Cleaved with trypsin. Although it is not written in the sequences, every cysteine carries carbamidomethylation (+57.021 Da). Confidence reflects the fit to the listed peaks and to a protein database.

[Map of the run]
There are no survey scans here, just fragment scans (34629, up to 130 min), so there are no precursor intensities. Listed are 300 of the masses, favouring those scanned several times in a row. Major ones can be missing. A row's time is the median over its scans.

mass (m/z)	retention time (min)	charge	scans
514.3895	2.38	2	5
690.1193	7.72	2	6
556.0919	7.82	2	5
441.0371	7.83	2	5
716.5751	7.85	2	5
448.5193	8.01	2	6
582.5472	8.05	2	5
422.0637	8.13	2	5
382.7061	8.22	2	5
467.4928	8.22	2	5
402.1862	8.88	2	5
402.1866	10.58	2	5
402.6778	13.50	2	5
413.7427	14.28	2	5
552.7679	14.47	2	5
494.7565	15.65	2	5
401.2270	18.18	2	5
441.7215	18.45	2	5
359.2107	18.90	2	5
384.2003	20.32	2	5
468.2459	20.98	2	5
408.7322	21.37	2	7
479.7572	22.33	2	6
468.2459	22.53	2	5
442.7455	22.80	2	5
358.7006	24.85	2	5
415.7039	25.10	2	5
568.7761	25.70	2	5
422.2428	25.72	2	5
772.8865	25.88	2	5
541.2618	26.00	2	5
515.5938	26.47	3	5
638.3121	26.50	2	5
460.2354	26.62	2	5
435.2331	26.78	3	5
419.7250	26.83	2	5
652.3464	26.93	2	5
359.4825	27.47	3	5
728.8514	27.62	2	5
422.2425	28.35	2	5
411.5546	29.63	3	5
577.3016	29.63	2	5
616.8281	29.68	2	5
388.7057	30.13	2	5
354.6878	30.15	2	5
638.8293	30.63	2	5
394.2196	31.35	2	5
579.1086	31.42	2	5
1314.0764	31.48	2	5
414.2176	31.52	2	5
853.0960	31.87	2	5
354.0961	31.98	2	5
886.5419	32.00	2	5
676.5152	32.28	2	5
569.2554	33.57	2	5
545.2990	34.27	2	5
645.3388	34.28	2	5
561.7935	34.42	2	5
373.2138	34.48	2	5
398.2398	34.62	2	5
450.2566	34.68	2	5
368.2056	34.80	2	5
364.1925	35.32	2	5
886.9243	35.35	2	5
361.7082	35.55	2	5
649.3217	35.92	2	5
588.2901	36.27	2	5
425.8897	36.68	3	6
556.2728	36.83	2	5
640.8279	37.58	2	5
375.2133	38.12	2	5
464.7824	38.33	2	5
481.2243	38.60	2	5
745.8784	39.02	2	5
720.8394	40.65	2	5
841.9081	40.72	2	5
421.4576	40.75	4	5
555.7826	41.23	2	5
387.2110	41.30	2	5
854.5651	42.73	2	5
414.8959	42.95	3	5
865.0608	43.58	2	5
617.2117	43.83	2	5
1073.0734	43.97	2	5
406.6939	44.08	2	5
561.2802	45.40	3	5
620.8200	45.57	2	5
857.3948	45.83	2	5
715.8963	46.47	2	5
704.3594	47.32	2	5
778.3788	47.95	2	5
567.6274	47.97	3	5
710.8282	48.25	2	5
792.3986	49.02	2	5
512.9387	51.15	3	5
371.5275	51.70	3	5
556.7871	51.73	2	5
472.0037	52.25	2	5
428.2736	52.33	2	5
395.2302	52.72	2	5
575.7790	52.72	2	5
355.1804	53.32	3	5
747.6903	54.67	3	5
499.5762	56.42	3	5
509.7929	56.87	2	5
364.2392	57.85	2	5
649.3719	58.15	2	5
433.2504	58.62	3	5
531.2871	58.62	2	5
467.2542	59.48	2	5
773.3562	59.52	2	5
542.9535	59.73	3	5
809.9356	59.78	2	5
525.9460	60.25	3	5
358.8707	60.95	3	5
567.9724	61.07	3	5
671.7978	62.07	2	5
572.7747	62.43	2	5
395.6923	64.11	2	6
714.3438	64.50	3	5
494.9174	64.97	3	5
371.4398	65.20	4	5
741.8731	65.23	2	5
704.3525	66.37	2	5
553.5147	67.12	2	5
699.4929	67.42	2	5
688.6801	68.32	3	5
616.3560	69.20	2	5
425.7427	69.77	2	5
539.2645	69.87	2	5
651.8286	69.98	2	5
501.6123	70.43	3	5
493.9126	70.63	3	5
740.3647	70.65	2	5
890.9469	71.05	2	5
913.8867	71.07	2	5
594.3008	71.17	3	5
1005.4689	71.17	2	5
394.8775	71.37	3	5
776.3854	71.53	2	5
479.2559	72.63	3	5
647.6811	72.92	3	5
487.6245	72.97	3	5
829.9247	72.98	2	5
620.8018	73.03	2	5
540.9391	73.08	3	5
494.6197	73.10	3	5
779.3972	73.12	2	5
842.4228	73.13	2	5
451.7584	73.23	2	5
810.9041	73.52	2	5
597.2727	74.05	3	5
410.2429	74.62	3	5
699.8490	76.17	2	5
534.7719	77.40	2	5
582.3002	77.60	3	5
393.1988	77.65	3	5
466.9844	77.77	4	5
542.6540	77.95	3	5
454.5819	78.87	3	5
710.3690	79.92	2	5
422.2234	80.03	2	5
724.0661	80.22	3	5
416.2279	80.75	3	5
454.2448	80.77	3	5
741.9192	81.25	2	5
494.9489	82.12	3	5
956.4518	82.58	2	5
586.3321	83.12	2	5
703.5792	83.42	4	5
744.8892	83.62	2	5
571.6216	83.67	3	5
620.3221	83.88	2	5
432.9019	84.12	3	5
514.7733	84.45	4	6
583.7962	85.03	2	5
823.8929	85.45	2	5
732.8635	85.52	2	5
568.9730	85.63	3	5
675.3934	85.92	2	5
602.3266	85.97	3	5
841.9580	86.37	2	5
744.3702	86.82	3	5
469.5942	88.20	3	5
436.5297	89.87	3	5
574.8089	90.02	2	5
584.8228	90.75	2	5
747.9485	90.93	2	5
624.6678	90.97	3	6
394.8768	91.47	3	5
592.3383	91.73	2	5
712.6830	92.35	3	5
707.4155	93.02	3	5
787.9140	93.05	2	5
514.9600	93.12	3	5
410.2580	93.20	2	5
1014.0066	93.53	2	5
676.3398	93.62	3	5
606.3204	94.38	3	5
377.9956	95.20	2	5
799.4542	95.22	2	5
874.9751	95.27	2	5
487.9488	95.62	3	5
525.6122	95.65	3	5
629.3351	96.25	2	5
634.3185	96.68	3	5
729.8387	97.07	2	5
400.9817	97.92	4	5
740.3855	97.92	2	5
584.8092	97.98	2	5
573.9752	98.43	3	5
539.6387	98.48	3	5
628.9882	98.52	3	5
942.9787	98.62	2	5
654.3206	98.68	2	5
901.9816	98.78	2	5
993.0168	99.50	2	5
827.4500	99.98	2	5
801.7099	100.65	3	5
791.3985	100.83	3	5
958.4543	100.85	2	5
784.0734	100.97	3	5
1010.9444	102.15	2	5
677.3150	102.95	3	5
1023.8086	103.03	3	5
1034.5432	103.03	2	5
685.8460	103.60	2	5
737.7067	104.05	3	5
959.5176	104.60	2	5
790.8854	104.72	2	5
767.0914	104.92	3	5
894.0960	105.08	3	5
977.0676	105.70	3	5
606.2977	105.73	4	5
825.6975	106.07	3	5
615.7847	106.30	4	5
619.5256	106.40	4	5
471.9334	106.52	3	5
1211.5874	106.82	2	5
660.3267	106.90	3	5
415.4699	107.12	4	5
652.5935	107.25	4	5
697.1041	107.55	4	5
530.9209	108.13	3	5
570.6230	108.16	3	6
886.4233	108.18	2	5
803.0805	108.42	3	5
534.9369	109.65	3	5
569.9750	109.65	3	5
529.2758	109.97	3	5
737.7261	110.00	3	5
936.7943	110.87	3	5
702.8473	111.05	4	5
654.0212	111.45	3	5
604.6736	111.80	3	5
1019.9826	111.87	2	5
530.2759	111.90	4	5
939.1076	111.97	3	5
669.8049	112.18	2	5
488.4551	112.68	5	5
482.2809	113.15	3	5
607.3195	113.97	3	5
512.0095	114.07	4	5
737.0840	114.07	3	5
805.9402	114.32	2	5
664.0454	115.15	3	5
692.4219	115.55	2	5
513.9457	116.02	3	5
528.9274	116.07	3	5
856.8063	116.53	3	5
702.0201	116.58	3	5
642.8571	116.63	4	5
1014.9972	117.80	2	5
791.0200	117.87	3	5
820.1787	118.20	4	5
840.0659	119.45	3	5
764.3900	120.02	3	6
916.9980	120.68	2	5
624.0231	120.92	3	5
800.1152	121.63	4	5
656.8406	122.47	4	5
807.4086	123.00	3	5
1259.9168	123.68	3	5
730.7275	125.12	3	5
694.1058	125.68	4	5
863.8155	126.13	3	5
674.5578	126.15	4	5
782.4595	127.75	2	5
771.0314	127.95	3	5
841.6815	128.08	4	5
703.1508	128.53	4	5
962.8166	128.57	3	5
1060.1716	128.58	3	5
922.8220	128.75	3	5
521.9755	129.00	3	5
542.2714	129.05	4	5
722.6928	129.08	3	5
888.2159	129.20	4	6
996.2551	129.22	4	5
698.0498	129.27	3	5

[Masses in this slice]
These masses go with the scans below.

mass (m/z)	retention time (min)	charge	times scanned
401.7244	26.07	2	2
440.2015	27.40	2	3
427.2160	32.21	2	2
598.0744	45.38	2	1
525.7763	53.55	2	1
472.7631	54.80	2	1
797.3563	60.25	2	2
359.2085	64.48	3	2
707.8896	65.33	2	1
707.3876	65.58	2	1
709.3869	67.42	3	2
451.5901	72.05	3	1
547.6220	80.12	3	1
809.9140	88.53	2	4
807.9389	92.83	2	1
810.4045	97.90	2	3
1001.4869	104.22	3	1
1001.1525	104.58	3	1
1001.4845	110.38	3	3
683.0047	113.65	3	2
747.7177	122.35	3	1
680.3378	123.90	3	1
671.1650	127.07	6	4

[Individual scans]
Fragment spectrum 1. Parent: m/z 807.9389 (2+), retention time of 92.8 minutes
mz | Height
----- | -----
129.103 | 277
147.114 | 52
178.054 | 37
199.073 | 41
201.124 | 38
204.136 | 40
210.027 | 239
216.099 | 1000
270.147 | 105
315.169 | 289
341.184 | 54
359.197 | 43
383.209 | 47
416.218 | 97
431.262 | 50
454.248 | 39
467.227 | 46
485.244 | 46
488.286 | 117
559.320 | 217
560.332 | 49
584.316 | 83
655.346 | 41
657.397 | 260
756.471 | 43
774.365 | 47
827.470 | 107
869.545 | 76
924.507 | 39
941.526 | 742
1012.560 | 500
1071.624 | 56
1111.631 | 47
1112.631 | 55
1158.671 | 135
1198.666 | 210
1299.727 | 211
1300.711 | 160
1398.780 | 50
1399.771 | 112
Annotated peaks: none
Putative IDs: unidentified

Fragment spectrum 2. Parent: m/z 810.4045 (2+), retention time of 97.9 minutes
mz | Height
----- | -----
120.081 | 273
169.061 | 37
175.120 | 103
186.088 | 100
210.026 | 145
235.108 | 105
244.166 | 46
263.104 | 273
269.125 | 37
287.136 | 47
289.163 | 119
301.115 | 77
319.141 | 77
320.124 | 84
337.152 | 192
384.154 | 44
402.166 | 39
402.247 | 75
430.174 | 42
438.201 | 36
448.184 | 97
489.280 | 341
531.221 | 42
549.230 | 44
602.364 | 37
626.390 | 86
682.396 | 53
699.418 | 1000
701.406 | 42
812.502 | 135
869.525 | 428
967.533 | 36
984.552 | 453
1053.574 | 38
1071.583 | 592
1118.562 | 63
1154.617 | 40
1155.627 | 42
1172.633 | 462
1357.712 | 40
Annotated peaks: 175.120 -> y1, 289.163 -> y2, 402.247 -> y3, 489.280 -> y4, 602.364 -> y5, 699.418 -> y6, 812.502 -> y7, 869.525 -> y8, 984.552 -> y9, 1071.583 -> y10, 1172.633 -> y11, 1357.712 -> y13, 263.104 -> b2, 320.124 -> b3, 448.184 -> b4, 549.230 -> b5, 682.396 -> y6-NH3, 967.533 -> y9-NH3, 1053.574 -> y10-H2O, 1154.617 -> y11-H2O, 430.174 -> b4-H2O, 531.221 -> b5-H2O, 235.108 -> a2, 186.088 -> internal GQ, 269.125 -> internal GQT-H2O, 287.136 -> internal GQT, 301.115 -> internal DGQ, 402.166 -> internal DGQT, 120.081 -> immonium F, 1155.627 -> y11-H2O isotope
Putative IDs: {"FDGQTSN[Deamidated]GLPISLNR": "99%"}

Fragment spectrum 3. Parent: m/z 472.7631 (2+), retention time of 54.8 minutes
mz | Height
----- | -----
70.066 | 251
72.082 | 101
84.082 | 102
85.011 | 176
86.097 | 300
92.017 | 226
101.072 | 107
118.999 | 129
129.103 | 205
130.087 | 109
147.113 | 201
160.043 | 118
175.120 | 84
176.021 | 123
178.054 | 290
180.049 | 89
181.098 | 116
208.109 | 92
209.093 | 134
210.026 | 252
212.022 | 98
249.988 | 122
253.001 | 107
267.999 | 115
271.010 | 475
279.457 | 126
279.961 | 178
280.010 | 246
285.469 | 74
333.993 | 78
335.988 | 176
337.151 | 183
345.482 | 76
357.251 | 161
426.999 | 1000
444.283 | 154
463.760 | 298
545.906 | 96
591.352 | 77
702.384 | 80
Annotated peaks: 147.113 -> y1, 357.251 -> y3, 444.283 -> y4, 591.352 -> y5, 129.103 -> y1-H2O, 130.087 -> y1-NH3, 702.384 -> y6-NH3, 208.109 -> b2-H2O, 209.093 -> b2-NH3, 337.151 -> b3-NH3, 101.072 -> a1, 463.760 -> p-H2O^2, 70.066 -> immonium P, 84.082 -> immonium K-NH3, 86.097 -> immonium L/I
Putative IDs: {"QPQFSPLK": "99%"}

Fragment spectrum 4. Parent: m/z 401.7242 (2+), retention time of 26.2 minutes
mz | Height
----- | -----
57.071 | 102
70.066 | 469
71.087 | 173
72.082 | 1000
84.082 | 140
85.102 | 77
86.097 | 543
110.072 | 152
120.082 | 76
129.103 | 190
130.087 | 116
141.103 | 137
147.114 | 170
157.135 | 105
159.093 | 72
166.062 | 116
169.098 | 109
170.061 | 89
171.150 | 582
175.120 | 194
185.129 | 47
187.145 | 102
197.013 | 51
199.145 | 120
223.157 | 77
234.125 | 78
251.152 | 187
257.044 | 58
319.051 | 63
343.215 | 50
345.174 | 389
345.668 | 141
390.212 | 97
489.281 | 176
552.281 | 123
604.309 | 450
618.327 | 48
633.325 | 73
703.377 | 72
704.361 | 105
Annotated peaks: 175.120 -> y1, 390.212 -> y3, 489.281 -> y4, 604.309 -> y5, 703.377 -> y6, 199.145 -> b2, 171.150 -> a2, 72.082 -> immonium V
Putative IDs: {"VVDVTNR": "99%"}

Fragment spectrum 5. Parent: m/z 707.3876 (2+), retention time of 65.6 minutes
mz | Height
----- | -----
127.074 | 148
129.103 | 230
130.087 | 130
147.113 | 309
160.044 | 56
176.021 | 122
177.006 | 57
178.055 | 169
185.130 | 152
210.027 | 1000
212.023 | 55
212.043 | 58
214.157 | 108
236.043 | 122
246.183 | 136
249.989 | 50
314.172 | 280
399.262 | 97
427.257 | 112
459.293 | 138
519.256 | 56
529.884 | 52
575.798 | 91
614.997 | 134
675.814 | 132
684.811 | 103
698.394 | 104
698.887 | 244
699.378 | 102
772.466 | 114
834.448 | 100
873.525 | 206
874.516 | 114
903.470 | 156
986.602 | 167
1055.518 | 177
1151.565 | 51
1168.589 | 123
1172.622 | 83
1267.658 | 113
Annotated peaks: 147.113 -> y1, 246.183 -> y2, 1172.622 -> y10, 1055.518 -> b9, 1168.589 -> b10, 1267.658 -> b11, 129.103 -> y1-H2O, 130.087 -> y1-NH3, 519.256 -> b9-H2O^2, 1151.565 -> b10-NH3, 575.798 -> b10-H2O^2, 214.157 -> a2, 698.394 -> p-H2O^2, 698.887 -> p-NH3^2
Putative IDs: {"QIAINRDDELVK": "70%"}

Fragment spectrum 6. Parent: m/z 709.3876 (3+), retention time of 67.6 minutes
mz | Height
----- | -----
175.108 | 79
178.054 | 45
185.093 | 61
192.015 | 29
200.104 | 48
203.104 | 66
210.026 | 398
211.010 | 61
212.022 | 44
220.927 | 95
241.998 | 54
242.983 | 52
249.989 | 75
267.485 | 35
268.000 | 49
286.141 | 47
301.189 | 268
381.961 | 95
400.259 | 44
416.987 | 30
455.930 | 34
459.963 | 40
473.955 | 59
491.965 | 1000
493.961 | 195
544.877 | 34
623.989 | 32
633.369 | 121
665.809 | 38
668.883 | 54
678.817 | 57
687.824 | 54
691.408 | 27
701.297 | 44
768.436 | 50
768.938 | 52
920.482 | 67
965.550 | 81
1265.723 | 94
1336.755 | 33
Annotated peaks: 301.189 -> y3, 400.259 -> y4, 1265.723 -> y12, 633.369 -> y12^2, 1336.755 -> y13, 668.883 -> y13^2, 768.436 -> y15^2, 203.104 -> b2, 185.093 -> b2-H2O, 286.141 -> b3-H2O, 175.108 -> a2, 768.938 -> y15^2 isotope
Putative IDs: {"TTTSTVAQAPAQDNVLKVPGK": "90%"}

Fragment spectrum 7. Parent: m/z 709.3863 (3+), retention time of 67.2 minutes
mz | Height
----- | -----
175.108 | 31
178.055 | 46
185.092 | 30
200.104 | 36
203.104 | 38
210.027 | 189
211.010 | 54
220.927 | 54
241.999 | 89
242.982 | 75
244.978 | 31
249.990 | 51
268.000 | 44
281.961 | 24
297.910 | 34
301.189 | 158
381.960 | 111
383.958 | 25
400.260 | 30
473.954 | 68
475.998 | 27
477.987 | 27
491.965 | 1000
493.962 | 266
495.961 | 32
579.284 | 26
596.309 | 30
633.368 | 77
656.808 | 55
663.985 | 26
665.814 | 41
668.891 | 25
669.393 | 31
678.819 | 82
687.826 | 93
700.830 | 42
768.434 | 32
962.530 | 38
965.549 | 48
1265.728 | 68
Same precursor as scan 6 and at about the same time. Shared peaks include that scan's b2, y3, y4, y12, y12^2, y13^2 and y15^2.
Annotated peaks: 301.189 -> y3, 400.260 -> y4, 1265.728 -> y12, 633.368 -> y12^2, 668.891 -> y13^2, 768.434 -> y15^2, 962.530 -> y19^2, 203.104 -> b2, 185.092 -> b2-H2O, 175.108 -> a2, 669.393 -> y13^2 isotope
Putative IDs: {"TTTSTVAQAPAQDNVLKVPGK": "90%"}

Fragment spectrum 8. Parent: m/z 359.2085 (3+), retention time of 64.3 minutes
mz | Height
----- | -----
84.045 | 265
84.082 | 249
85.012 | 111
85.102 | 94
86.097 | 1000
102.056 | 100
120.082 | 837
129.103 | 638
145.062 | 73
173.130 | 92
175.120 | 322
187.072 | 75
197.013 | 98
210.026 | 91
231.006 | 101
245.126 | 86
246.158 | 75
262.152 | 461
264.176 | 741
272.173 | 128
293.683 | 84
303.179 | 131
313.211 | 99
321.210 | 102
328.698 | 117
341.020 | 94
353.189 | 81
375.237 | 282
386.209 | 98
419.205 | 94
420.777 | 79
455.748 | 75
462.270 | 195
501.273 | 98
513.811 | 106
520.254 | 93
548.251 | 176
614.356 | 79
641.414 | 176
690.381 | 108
Annotated peaks: 175.120 -> y1, 262.152 -> y2, 375.237 -> y3, 462.270 -> y4, 690.381 -> y6, 145.062 -> b2, 501.273 -> b5, 614.356 -> b6, 245.126 -> y2-NH3, 84.082 -> immonium K-NH3, 86.097 -> immonium L/I
Putative IDs: {"SGLKDLSISR": "99%"}

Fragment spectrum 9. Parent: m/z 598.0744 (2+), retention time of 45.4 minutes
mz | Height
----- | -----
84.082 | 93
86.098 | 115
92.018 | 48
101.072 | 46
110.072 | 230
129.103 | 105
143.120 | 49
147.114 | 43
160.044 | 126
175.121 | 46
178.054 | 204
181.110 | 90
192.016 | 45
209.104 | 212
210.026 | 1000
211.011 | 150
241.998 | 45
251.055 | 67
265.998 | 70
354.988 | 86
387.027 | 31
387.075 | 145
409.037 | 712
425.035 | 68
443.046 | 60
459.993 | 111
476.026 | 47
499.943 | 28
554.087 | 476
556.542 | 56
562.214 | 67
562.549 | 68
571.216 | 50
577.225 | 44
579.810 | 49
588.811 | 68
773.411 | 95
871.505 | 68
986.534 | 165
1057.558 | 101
Annotated peaks: none
Putative IDs: none found

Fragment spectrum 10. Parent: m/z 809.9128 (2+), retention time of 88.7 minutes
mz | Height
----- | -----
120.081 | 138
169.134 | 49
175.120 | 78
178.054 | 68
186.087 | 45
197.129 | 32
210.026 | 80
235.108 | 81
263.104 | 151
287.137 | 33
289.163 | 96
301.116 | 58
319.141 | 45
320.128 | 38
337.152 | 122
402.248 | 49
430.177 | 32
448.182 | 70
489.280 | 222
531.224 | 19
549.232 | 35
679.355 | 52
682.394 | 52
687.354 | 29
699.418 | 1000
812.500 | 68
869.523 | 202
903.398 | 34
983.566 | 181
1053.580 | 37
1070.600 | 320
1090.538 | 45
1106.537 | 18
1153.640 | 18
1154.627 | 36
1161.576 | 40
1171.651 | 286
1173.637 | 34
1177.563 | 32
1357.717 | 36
Against scan 2, the neutral mass is about 0.98 Da lighter. The peaks in common include that scan's b5, y1, y2, y3, y4, y6, y7 and y8. Shifted by that mass: that scan's y9 to 983.566, y10 to 1070.600, y11 to 1171.651.
Annotated peaks: 175.120 -> y1, 289.163 -> y2, 402.248 -> y3, 489.280 -> y4, 699.418 -> y6, 812.500 -> y7, 869.523 -> y8, 983.566 -> y9, 1070.600 -> y10, 1171.651 -> y11, 263.104 -> b2, 320.128 -> b3, 448.182 -> b4, 549.232 -> b5, 682.394 -> y6-NH3, 1053.580 -> y10-NH3, 1153.640 -> y11-H2O, 1154.627 -> y11-NH3, 430.177 -> b4-H2O, 531.224 -> b5-H2O, 235.108 -> a2, 186.087 -> internal GQ, 287.137 -> internal GQT, 301.116 -> internal DGQ, 120.081 -> immonium F
Putative IDs: {"FDGQTSNGLPISLNR": "99%"}

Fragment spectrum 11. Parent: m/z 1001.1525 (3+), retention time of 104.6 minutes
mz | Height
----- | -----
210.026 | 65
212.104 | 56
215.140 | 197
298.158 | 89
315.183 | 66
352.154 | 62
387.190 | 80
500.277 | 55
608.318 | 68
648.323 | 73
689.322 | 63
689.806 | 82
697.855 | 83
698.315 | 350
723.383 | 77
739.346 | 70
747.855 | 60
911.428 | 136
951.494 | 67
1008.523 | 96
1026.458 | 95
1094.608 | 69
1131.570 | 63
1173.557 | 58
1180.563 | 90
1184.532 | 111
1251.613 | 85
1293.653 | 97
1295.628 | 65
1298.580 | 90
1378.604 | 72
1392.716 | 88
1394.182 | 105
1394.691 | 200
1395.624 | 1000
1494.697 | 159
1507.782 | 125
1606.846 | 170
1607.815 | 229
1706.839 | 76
Annotated peaks: 608.318 -> y6, 911.428 -> y9, 1026.458 -> y10, 1184.532 -> y12, 1298.580 -> y13, 1395.624 -> y14, 698.315 -> y14^2, 1494.697 -> y15, 747.855 -> y15^2, 1706.839 -> y17, 1173.557 -> y23^2, 1251.613 -> y25^2, 1394.182 -> y28^2, 215.140 -> b2, 387.190 -> b4, 500.277 -> b5, 1295.628 -> b13, 648.323 -> b13^2, 1394.691 -> b14, 697.855 -> b14^2, 1507.782 -> b15, 1606.846 -> b16, 1378.604 -> y14-NH3, 689.322 -> y14-H2O^2, 689.806 -> y14-NH3^2, 739.346 -> y15-NH3^2, 212.104 -> internal PN
Putative IDs: {"TIGDLGVSNDSHVVIVPNGTDSSEFGGATR": "90%"}

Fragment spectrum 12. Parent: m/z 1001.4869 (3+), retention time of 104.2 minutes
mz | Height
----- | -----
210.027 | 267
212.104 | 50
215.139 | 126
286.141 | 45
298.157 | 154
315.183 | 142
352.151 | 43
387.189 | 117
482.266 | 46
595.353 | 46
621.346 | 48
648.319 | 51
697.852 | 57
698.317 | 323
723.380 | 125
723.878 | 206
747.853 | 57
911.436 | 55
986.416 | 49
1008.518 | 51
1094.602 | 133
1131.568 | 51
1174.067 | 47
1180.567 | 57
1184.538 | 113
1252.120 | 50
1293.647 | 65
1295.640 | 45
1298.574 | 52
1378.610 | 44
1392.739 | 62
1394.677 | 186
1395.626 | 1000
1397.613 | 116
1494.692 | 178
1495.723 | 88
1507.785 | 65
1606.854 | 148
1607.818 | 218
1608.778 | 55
Annotated peaks: 911.436 -> y9, 1184.538 -> y12, 1298.574 -> y13, 1395.626 -> y14, 698.317 -> y14^2, 1494.692 -> y15, 747.853 -> y15^2, 215.139 -> b2, 387.189 -> b4, 1295.640 -> b13, 648.319 -> b13^2, 1394.677 -> b14, 697.852 -> b14^2, 1507.785 -> b15, 1606.854 -> b16, 1378.610 -> y14-NH3, 482.266 -> b5-H2O, 212.104 -> internal PN, 286.141 -> internal IGD
Putative IDs: {"TIGDLGVSNDSHVVIVPNGTDSSEFGGATR at M+1": "90%"}

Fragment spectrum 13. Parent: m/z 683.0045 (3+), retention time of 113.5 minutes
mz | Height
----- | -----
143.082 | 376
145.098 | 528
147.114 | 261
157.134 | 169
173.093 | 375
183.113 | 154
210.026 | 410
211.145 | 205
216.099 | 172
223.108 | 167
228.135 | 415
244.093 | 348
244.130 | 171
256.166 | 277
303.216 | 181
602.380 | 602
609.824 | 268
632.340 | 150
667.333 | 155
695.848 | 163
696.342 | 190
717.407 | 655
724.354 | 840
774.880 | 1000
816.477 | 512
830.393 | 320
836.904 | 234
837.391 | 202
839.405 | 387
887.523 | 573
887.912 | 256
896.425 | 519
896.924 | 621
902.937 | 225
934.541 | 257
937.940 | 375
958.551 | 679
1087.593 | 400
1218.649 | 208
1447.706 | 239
Annotated peaks: 147.114 -> y1, 303.216 -> y2, 602.380 -> y4, 717.407 -> y5, 816.477 -> y6, 887.523 -> y7, 958.551 -> y8, 1087.593 -> y9, 609.824 -> y10^2, 667.333 -> y11^2, 695.848 -> y12^2, 1447.706 -> y13, 724.354 -> y13^2, 774.880 -> y14^2, 839.405 -> y15^2, 896.425 -> y16^2, 143.082 -> b2, 256.166 -> b3, 830.393 -> y15-H2O^2, 887.912 -> y16-NH3^2, 696.342 -> b8-H2O, 216.099 -> internal TGG, 228.135 -> internal LN, 244.093 -> internal NE, 896.924 -> y16^2 isotope
Putative IDs: {"AALNETGGDMEAAVDWLRK": "99%"}

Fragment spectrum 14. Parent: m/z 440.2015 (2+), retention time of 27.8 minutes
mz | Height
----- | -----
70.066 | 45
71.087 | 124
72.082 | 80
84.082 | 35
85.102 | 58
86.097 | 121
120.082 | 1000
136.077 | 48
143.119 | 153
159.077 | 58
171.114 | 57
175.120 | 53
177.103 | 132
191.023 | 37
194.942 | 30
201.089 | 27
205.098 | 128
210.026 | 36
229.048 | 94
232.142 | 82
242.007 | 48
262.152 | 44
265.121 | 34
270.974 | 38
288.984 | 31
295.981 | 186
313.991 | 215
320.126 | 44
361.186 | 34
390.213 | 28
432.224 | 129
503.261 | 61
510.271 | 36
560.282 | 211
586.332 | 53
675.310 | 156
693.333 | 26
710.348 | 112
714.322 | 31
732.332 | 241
Annotated peaks: 175.120 -> y1, 232.142 -> y2, 361.186 -> y3, 432.224 -> y4, 503.261 -> y5, 560.282 -> y6, 675.310 -> y7, 732.332 -> y8, 205.098 -> b2, 320.126 -> b3, 714.322 -> y8-H2O, 177.103 -> a2, 201.089 -> internal AE, 120.082 -> immonium F
Putative IDs: {"FGDGAAEGR": "99%"}

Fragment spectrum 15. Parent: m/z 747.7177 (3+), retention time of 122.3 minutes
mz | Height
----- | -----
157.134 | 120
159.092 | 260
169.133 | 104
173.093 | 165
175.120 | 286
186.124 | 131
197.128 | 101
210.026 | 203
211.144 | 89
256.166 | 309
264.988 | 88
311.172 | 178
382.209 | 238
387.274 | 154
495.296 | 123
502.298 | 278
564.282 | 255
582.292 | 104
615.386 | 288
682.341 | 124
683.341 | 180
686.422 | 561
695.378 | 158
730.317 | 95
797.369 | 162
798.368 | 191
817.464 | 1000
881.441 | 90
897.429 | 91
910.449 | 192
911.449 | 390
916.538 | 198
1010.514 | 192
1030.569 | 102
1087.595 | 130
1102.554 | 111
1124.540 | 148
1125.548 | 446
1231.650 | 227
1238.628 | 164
Annotated peaks: 175.120 -> y1, 387.274 -> y3, 502.298 -> y4, 615.386 -> y5, 686.422 -> y6, 817.464 -> y7, 916.538 -> y8, 1030.569 -> y9, 1087.595 -> y10, 1231.650 -> y12, 582.292 -> b6, 695.378 -> b7, 881.441 -> b8, 1010.514 -> b9, 564.282 -> b6-H2O, 173.093 -> a2, 169.133 -> internal PV-CO, 197.128 -> internal PV, 311.172 -> internal PVN, 382.209 -> internal APVN, 495.296 -> internal PVNAI, 159.092 -> immonium W
Putative IDs: {"EAPVNAIWEGSGNVMALDVLR": "99%"}

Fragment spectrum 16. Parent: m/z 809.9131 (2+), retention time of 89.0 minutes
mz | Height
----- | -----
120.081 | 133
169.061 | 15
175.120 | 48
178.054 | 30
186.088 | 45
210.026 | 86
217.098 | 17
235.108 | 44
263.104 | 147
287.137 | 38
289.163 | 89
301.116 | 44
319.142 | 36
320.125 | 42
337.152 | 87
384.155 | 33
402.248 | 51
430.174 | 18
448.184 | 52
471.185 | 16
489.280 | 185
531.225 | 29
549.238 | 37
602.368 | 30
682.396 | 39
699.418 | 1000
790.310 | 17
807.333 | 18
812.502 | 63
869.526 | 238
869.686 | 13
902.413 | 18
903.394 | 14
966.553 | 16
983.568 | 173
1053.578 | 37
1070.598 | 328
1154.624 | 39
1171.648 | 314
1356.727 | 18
The same precursor as scan 10 and at about the same time. Recurring here: that scan's y3, y4, y6, y7, y8, y9, y10 and y11.
Annotated peaks: 175.120 -> y1, 289.163 -> y2, 402.248 -> y3, 489.280 -> y4, 602.368 -> y5, 699.418 -> y6, 812.502 -> y7, 869.526 -> y8, 983.568 -> y9, 1070.598 -> y10, 1171.648 -> y11, 1356.727 -> y13, 263.104 -> b2, 320.125 -> b3, 448.184 -> b4, 549.238 -> b5, 807.333 -> b8, 682.396 -> y6-NH3, 1053.578 -> y10-NH3, 1154.624 -> y11-NH3, 430.174 -> b4-H2O, 531.225 -> b5-H2O, 790.310 -> b8-NH3, 903.394 -> b9-NH3, 235.108 -> a2, 186.088 -> internal GQ, 287.137 -> internal GQT, 301.116 -> internal DGQ, 120.081 -> immonium F
Putative IDs: {"FDGQTSNGLPISLNR": "99%"}

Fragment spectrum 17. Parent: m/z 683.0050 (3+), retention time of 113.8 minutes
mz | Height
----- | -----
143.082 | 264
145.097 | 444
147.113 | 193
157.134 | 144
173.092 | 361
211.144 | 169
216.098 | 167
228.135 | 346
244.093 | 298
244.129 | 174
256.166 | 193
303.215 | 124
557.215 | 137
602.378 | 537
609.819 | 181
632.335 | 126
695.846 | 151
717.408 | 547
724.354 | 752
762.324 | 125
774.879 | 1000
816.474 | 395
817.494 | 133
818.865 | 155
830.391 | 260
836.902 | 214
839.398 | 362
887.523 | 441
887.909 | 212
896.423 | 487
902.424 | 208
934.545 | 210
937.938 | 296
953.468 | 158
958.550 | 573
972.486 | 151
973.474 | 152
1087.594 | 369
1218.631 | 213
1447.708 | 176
Same precursor as scan 13 and at about the same time. Recurring here: scan 13's y9, y10^2, y12^2, y13, y13^2, y14^2, y15^2 and y16^2.
Annotated peaks: 147.113 -> y1, 303.215 -> y2, 602.378 -> y4, 717.408 -> y5, 816.474 -> y6, 958.550 -> y8, 1087.594 -> y9, 1218.631 -> y10, 609.819 -> y10^2, 695.846 -> y12^2, 1447.708 -> y13, 724.354 -> y13^2, 774.879 -> y14^2, 839.398 -> y15^2, 896.423 -> y16^2, 143.082 -> b2, 256.166 -> b3, 830.391 -> y15-H2O^2, 887.909 -> y16-NH3^2, 216.098 -> internal TGG, 228.135 -> internal LN, 244.093 -> internal NE
Putative IDs: {"AALNETGGDMEAAVDWLRK": "99%"}

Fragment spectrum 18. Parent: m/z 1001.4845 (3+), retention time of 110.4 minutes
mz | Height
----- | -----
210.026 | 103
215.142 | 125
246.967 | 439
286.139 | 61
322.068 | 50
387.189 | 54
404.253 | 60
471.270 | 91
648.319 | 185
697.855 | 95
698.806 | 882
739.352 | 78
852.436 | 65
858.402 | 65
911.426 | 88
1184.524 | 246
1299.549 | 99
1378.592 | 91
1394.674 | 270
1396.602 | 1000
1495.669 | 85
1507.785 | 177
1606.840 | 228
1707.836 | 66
Relative to scan 11, the neutral mass is about 1.00 Da heavier. Recurring here: that scan's b2, b4, b13^2, b14^2, b15, b16, y9 and y12. Shifted by that mass, divided by the ion's charge: that scan's y13 to 1299.549, y14 to 1396.602, y14^2 to 698.806, y15 to 1495.669, y17 to 1707.836.
Annotated peaks: 911.426 -> y9, 1184.524 -> y12, 1299.549 -> y13, 1396.602 -> y14, 698.806 -> y14^2, 1495.669 -> y15, 1707.836 -> y17, 215.142 -> b2, 387.189 -> b4, 648.319 -> b13^2, 697.855 -> b14^2, 1507.785 -> b15, 1606.840 -> b16, 1378.592 -> y14-H2O, 286.139 -> internal IGD
Putative IDs: {"TIGDLGVSNDSHVVIVPN[Deamidated]GTDSSEFGGATR": "90%"}

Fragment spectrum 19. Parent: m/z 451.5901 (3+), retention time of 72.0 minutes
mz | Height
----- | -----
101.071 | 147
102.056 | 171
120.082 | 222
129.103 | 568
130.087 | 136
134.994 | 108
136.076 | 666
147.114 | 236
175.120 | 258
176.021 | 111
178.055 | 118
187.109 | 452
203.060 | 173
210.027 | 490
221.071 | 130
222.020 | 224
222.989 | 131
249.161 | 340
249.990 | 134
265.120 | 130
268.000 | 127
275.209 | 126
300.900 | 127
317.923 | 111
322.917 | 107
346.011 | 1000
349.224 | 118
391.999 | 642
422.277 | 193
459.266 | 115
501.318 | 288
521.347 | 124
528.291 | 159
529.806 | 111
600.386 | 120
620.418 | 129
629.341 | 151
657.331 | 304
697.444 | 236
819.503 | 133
Annotated peaks: 147.114 -> y1, 275.209 -> y2, 422.277 -> y3, 521.347 -> y4, 620.418 -> y5, 129.103 -> y1-H2O, 130.087 -> y1-NH3, 529.806 -> y9-H2O^2, 249.161 -> a2, 101.071 -> immonium Q, 102.056 -> immonium E, 120.082 -> immonium F, 136.076 -> immonium Y
Putative IDs: {"LYEQAQVVFKK": "99%"}

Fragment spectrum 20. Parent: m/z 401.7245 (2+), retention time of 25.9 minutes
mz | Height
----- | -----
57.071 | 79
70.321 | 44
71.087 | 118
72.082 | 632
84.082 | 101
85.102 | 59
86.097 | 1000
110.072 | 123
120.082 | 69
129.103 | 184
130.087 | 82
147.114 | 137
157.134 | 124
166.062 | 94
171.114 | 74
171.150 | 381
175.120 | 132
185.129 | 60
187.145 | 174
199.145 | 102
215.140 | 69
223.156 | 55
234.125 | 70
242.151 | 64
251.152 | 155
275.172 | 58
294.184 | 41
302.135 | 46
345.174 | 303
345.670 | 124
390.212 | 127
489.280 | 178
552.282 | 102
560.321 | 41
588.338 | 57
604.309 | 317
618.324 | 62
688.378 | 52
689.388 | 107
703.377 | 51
Same precursor as scan 4 and at about the same time. Recurring here: scan 4's b2, y1, y3, y4, y5 and y6.
Annotated peaks: 175.120 -> y1, 390.212 -> y3, 489.280 -> y4, 604.309 -> y5, 703.377 -> y6, 199.145 -> b2, 171.150 -> a2, 72.082 -> immonium V
Putative IDs: {"VVDVTNR": "98%"}

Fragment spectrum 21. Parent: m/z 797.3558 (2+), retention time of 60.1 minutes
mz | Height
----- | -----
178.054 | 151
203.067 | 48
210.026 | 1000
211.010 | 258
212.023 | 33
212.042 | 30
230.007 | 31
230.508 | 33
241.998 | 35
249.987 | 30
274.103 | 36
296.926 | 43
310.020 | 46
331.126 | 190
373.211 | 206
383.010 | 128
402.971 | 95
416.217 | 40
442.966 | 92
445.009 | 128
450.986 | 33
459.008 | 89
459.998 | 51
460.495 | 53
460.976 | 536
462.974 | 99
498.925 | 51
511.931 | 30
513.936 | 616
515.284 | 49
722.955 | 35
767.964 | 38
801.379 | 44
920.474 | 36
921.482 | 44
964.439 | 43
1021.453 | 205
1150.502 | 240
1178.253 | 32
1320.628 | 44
Annotated peaks: 373.211 -> y3, 801.379 -> y7, 964.439 -> y8, 1021.453 -> y9, 1150.502 -> y10, 1320.628 -> y12, 203.067 -> b2, 274.103 -> b3, 331.126 -> b4
Putative IDs: {"SDAGIEGYNQADPEK": "99%"}

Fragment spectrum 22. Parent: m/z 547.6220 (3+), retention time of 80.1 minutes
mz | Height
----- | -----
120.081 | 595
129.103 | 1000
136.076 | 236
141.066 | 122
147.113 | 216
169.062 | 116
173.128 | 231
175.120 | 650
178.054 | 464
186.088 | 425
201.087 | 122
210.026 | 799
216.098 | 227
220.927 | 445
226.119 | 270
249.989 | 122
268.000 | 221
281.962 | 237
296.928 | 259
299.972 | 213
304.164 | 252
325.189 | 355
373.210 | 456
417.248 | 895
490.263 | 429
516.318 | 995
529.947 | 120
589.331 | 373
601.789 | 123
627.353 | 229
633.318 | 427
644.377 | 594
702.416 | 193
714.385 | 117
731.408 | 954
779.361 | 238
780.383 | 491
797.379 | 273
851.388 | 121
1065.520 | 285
Annotated peaks: 175.120 -> y1, 304.164 -> y2, 417.248 -> y3, 516.318 -> y4, 644.377 -> y5, 731.408 -> y6, 797.379 -> b7, 627.353 -> y5-NH3, 714.385 -> y6-NH3, 779.361 -> b7-H2O, 136.076 -> immonium Y
Putative IDs: {"YKTSETSLSQVIER": "99%"}

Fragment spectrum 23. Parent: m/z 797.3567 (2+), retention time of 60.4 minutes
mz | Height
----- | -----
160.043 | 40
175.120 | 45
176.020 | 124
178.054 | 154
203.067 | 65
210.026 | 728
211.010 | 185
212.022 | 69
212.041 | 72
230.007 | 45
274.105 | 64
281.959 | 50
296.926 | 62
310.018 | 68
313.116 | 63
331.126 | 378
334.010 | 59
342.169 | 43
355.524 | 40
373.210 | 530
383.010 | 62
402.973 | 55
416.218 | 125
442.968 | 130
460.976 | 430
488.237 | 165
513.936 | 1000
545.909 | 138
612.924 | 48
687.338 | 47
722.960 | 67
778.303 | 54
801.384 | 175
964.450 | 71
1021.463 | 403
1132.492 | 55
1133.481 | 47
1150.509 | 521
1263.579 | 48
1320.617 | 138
The same precursor as scan 21 and at about the same time. Recurring here: scan 21's b3, b4, y3, y7, y8, y9, y10 and y12.
Annotated peaks: 373.210 -> y3, 488.237 -> y4, 687.338 -> y6, 801.384 -> y7, 964.450 -> y8, 1021.463 -> y9, 1150.509 -> y10, 1263.579 -> y11, 1320.617 -> y12, 203.067 -> b2, 274.105 -> b3, 331.126 -> b4, 1132.492 -> y10-H2O, 1133.481 -> y10-NH3, 313.116 -> b4-H2O
Putative IDs: {"SDAGIEGYNQADPEK": "99%"}

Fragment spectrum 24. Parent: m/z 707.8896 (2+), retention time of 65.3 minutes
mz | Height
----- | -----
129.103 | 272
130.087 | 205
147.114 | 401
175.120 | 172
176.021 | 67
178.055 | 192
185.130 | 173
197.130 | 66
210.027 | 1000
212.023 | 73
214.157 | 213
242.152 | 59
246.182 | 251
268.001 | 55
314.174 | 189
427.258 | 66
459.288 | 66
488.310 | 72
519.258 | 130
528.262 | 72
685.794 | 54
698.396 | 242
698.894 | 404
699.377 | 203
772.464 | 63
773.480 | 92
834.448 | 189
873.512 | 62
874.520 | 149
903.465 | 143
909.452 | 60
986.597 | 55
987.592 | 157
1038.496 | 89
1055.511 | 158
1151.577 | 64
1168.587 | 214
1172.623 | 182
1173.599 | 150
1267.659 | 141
Annotated peaks: 147.114 -> y1, 246.182 -> y2, 488.310 -> y4, 1172.623 -> y10, 242.152 -> b2, 1055.511 -> b9, 528.262 -> b9^2, 1168.587 -> b10, 1267.659 -> b11, 129.103 -> y1-H2O, 130.087 -> y1-NH3, 909.452 -> b8-NH3, 1038.496 -> b9-NH3, 519.258 -> b9-H2O^2, 1151.577 -> b10-NH3, 214.157 -> a2, 698.396 -> p-H2O^2, 698.894 -> p-H2O^2 isotope
Putative IDs: {"QIAINRDDELVK at M+1": "85%"}

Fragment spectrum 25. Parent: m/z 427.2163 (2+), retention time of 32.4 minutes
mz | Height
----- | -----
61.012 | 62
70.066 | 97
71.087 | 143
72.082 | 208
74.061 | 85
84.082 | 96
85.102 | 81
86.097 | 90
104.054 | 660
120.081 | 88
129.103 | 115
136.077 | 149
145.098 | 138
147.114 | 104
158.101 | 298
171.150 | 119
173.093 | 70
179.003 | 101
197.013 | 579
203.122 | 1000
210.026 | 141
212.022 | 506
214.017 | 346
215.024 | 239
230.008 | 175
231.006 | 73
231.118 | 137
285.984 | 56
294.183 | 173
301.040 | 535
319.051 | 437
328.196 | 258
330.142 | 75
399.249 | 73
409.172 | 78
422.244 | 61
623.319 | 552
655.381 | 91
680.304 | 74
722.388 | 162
Annotated peaks: 147.114 -> y1, 294.183 -> y2, 422.244 -> y4, 623.319 -> y6, 722.388 -> y7, 231.118 -> b2, 129.103 -> y1-H2O, 203.122 -> a2, 330.142 -> internal SNGA, 72.082 -> immonium V, 84.082 -> immonium K-NH3, 104.054 -> immonium M, 120.081 -> immonium F
Putative IDs: {"MVSNGAFK": "99%"}

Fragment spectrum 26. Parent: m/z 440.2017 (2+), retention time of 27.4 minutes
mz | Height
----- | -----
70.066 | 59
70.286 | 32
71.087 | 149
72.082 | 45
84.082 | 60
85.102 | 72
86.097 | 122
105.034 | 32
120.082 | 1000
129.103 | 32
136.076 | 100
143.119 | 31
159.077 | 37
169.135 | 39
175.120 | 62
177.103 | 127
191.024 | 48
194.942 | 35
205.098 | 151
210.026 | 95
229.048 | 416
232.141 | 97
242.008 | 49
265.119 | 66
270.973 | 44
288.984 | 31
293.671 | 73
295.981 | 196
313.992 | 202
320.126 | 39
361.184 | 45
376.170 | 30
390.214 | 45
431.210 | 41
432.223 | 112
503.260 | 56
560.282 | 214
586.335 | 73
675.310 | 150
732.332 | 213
Same precursor as scan 14 and at about the same time. The peaks in common include that scan's y1, y2, y3, y4, y5, y6, y7 and y8.
Annotated peaks: 175.120 -> y1, 232.141 -> y2, 361.184 -> y3, 432.223 -> y4, 503.260 -> y5, 560.282 -> y6, 675.310 -> y7, 732.332 -> y8, 205.098 -> b2, 320.126 -> b3, 177.103 -> a2, 120.082 -> immonium F
Putative IDs: {"FGDGAAEGR": "99%"}

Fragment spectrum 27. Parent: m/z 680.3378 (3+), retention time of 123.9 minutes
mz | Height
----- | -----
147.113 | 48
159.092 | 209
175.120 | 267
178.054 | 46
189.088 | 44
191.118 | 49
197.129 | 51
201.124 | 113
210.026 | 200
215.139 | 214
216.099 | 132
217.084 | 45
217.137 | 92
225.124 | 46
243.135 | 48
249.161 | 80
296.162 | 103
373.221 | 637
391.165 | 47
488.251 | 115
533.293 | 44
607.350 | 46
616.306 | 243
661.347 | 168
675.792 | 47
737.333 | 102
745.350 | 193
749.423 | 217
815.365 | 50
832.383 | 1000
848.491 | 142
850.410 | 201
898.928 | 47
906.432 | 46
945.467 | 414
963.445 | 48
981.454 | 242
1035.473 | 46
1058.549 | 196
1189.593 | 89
Annotated peaks: 175.120 -> y1, 373.221 -> y3, 488.251 -> y4, 616.306 -> y5, 745.350 -> y6, 832.383 -> y7, 945.467 -> y8, 1058.549 -> y9, 1189.593 -> y10, 391.165 -> b4, 737.333 -> b7, 850.410 -> b8, 981.454 -> b9, 963.445 -> b9-H2O, 191.118 -> a2, 189.088 -> internal SE-CO, 201.124 -> internal LS, 217.084 -> internal SE
Putative IDs: {"FAGDQFALMLLSEQDPTR": "99%"}

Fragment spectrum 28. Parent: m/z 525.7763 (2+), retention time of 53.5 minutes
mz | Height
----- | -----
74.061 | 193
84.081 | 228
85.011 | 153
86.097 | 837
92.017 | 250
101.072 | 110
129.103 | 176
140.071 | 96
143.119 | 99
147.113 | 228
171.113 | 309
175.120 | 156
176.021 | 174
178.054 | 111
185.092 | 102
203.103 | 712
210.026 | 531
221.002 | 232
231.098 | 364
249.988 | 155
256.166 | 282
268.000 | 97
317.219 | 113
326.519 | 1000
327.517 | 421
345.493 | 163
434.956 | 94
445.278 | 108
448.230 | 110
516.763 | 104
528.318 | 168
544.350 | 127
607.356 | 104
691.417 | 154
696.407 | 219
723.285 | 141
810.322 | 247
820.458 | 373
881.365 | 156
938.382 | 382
Annotated peaks: 147.113 -> y1, 317.219 -> y3, 445.278 -> y4, 544.350 -> y5, 691.417 -> y6, 820.458 -> y7, 231.098 -> b2, 129.103 -> y1-H2O, 74.061 -> a1, 203.103 -> a2, 84.081 -> immonium K-NH3, 101.072 -> immonium Q
Putative IDs: {"TEEFVQAVK": "99%"}
Likely interfering peptide: LGASCDWSR, charge 2, m/z 526.24; its peaks: 171.113 -> b2, 175.120 -> y1, 448.230 -> y3, 723.285 -> y5, 810.322 -> y6, 881.365 -> y7, 938.382 -> y8

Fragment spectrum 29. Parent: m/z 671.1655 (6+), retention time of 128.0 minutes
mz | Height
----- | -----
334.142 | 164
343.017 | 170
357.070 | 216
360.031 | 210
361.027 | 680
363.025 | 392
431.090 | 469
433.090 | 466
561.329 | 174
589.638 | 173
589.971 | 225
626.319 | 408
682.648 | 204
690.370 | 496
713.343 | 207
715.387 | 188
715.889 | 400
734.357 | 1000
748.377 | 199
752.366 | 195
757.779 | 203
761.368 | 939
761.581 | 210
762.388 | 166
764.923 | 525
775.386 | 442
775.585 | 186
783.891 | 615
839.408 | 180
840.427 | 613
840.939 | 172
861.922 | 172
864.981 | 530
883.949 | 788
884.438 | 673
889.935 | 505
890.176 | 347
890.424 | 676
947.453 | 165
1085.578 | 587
Annotated peaks: none
Putative IDs: no peptide assigned

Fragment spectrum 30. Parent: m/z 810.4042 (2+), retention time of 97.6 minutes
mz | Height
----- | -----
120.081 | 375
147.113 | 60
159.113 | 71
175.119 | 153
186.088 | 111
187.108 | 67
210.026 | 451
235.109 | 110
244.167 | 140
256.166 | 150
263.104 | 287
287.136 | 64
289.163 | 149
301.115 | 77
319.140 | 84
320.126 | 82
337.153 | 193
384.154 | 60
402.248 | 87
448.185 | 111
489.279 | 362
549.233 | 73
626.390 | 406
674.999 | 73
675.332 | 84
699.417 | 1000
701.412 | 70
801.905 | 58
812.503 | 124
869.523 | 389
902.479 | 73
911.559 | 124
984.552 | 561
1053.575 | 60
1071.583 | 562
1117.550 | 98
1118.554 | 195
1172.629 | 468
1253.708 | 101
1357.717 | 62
Same precursor as scan 2 and at about the same time. Recurring here: scan 2's y4, y6, y7, y8, y9, y10, y11 and y13.
Annotated peaks: 175.119 -> y1, 289.163 -> y2, 402.248 -> y3, 489.279 -> y4, 699.417 -> y6, 812.503 -> y7, 869.523 -> y8, 984.552 -> y9, 1071.583 -> y10, 1172.629 -> y11, 1357.717 -> y13, 263.104 -> b2, 320.126 -> b3, 448.185 -> b4, 549.233 -> b5, 1053.575 -> y10-H2O, 235.109 -> a2, 186.088 -> internal GQ, 287.136 -> internal GQT, 301.115 -> internal DGQ, 120.081 -> immonium F
Putative IDs: {"FDGQTSN[Deamidated]GLPISLNR": "99%"}

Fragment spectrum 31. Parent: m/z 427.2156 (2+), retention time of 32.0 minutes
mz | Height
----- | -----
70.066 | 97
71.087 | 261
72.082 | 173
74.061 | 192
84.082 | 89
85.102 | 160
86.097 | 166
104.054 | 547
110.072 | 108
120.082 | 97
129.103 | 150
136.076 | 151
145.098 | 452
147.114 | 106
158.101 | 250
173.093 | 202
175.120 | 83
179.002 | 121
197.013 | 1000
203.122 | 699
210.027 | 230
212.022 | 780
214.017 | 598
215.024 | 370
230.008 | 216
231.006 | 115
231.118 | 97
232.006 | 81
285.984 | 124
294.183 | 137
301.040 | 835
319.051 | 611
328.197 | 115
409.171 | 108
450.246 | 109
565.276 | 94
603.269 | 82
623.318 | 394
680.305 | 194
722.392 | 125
The same precursor as scan 25 and at about the same time. Shared peaks include scan 25's b2, y1, y2, y6 and y7.
Annotated peaks: 147.114 -> y1, 294.183 -> y2, 623.318 -> y6, 722.392 -> y7, 231.118 -> b2, 129.103 -> y1-H2O, 203.122 -> a2, 72.082 -> immonium V, 84.082 -> immonium K-NH3, 104.054 -> immonium M, 120.082 -> immonium F
Putative IDs: {"MVSNGAFK": "98%"}

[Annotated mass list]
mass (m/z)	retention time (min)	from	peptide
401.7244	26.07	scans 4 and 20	VVDVTNR
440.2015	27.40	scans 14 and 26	FGDGAAEGR
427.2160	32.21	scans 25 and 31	MVSNGAFK
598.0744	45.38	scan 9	unlabelled
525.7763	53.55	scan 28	TEEFVQAVK
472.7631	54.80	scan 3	QPQFSPLK
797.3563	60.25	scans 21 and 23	SDAGIEGYNQADPEK
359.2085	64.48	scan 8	SGLKDLSISR
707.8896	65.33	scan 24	QIAINRDDELVK at M+1
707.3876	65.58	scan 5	QIAINRDDELVK (uncertain)
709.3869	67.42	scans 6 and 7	TTTSTVAQAPAQDNVLKVPGK
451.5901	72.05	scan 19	LYEQAQVVFKK
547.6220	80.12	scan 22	YKTSETSLSQVIER
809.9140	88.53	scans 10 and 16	FDGQTSNGLPISLNR
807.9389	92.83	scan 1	unlabelled
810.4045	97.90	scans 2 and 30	FDGQTSN[Deamidated]GLPISLNR
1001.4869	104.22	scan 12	TIGDLGVSNDSHVVIVPNGTDSSEFGGATR at M+1
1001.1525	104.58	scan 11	TIGDLGVSNDSHVVIVPNGTDSSEFGGATR
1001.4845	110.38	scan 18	TIGDLGVSNDSHVVIVPN[Deamidated]GTDSSEFGGATR
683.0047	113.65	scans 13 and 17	AALNETGGDMEAAVDWLRK
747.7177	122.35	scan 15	EAPVNAIWEGSGNVMALDVLR
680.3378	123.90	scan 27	FAGDQFALMLLSEQDPTR
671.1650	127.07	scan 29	unlabelled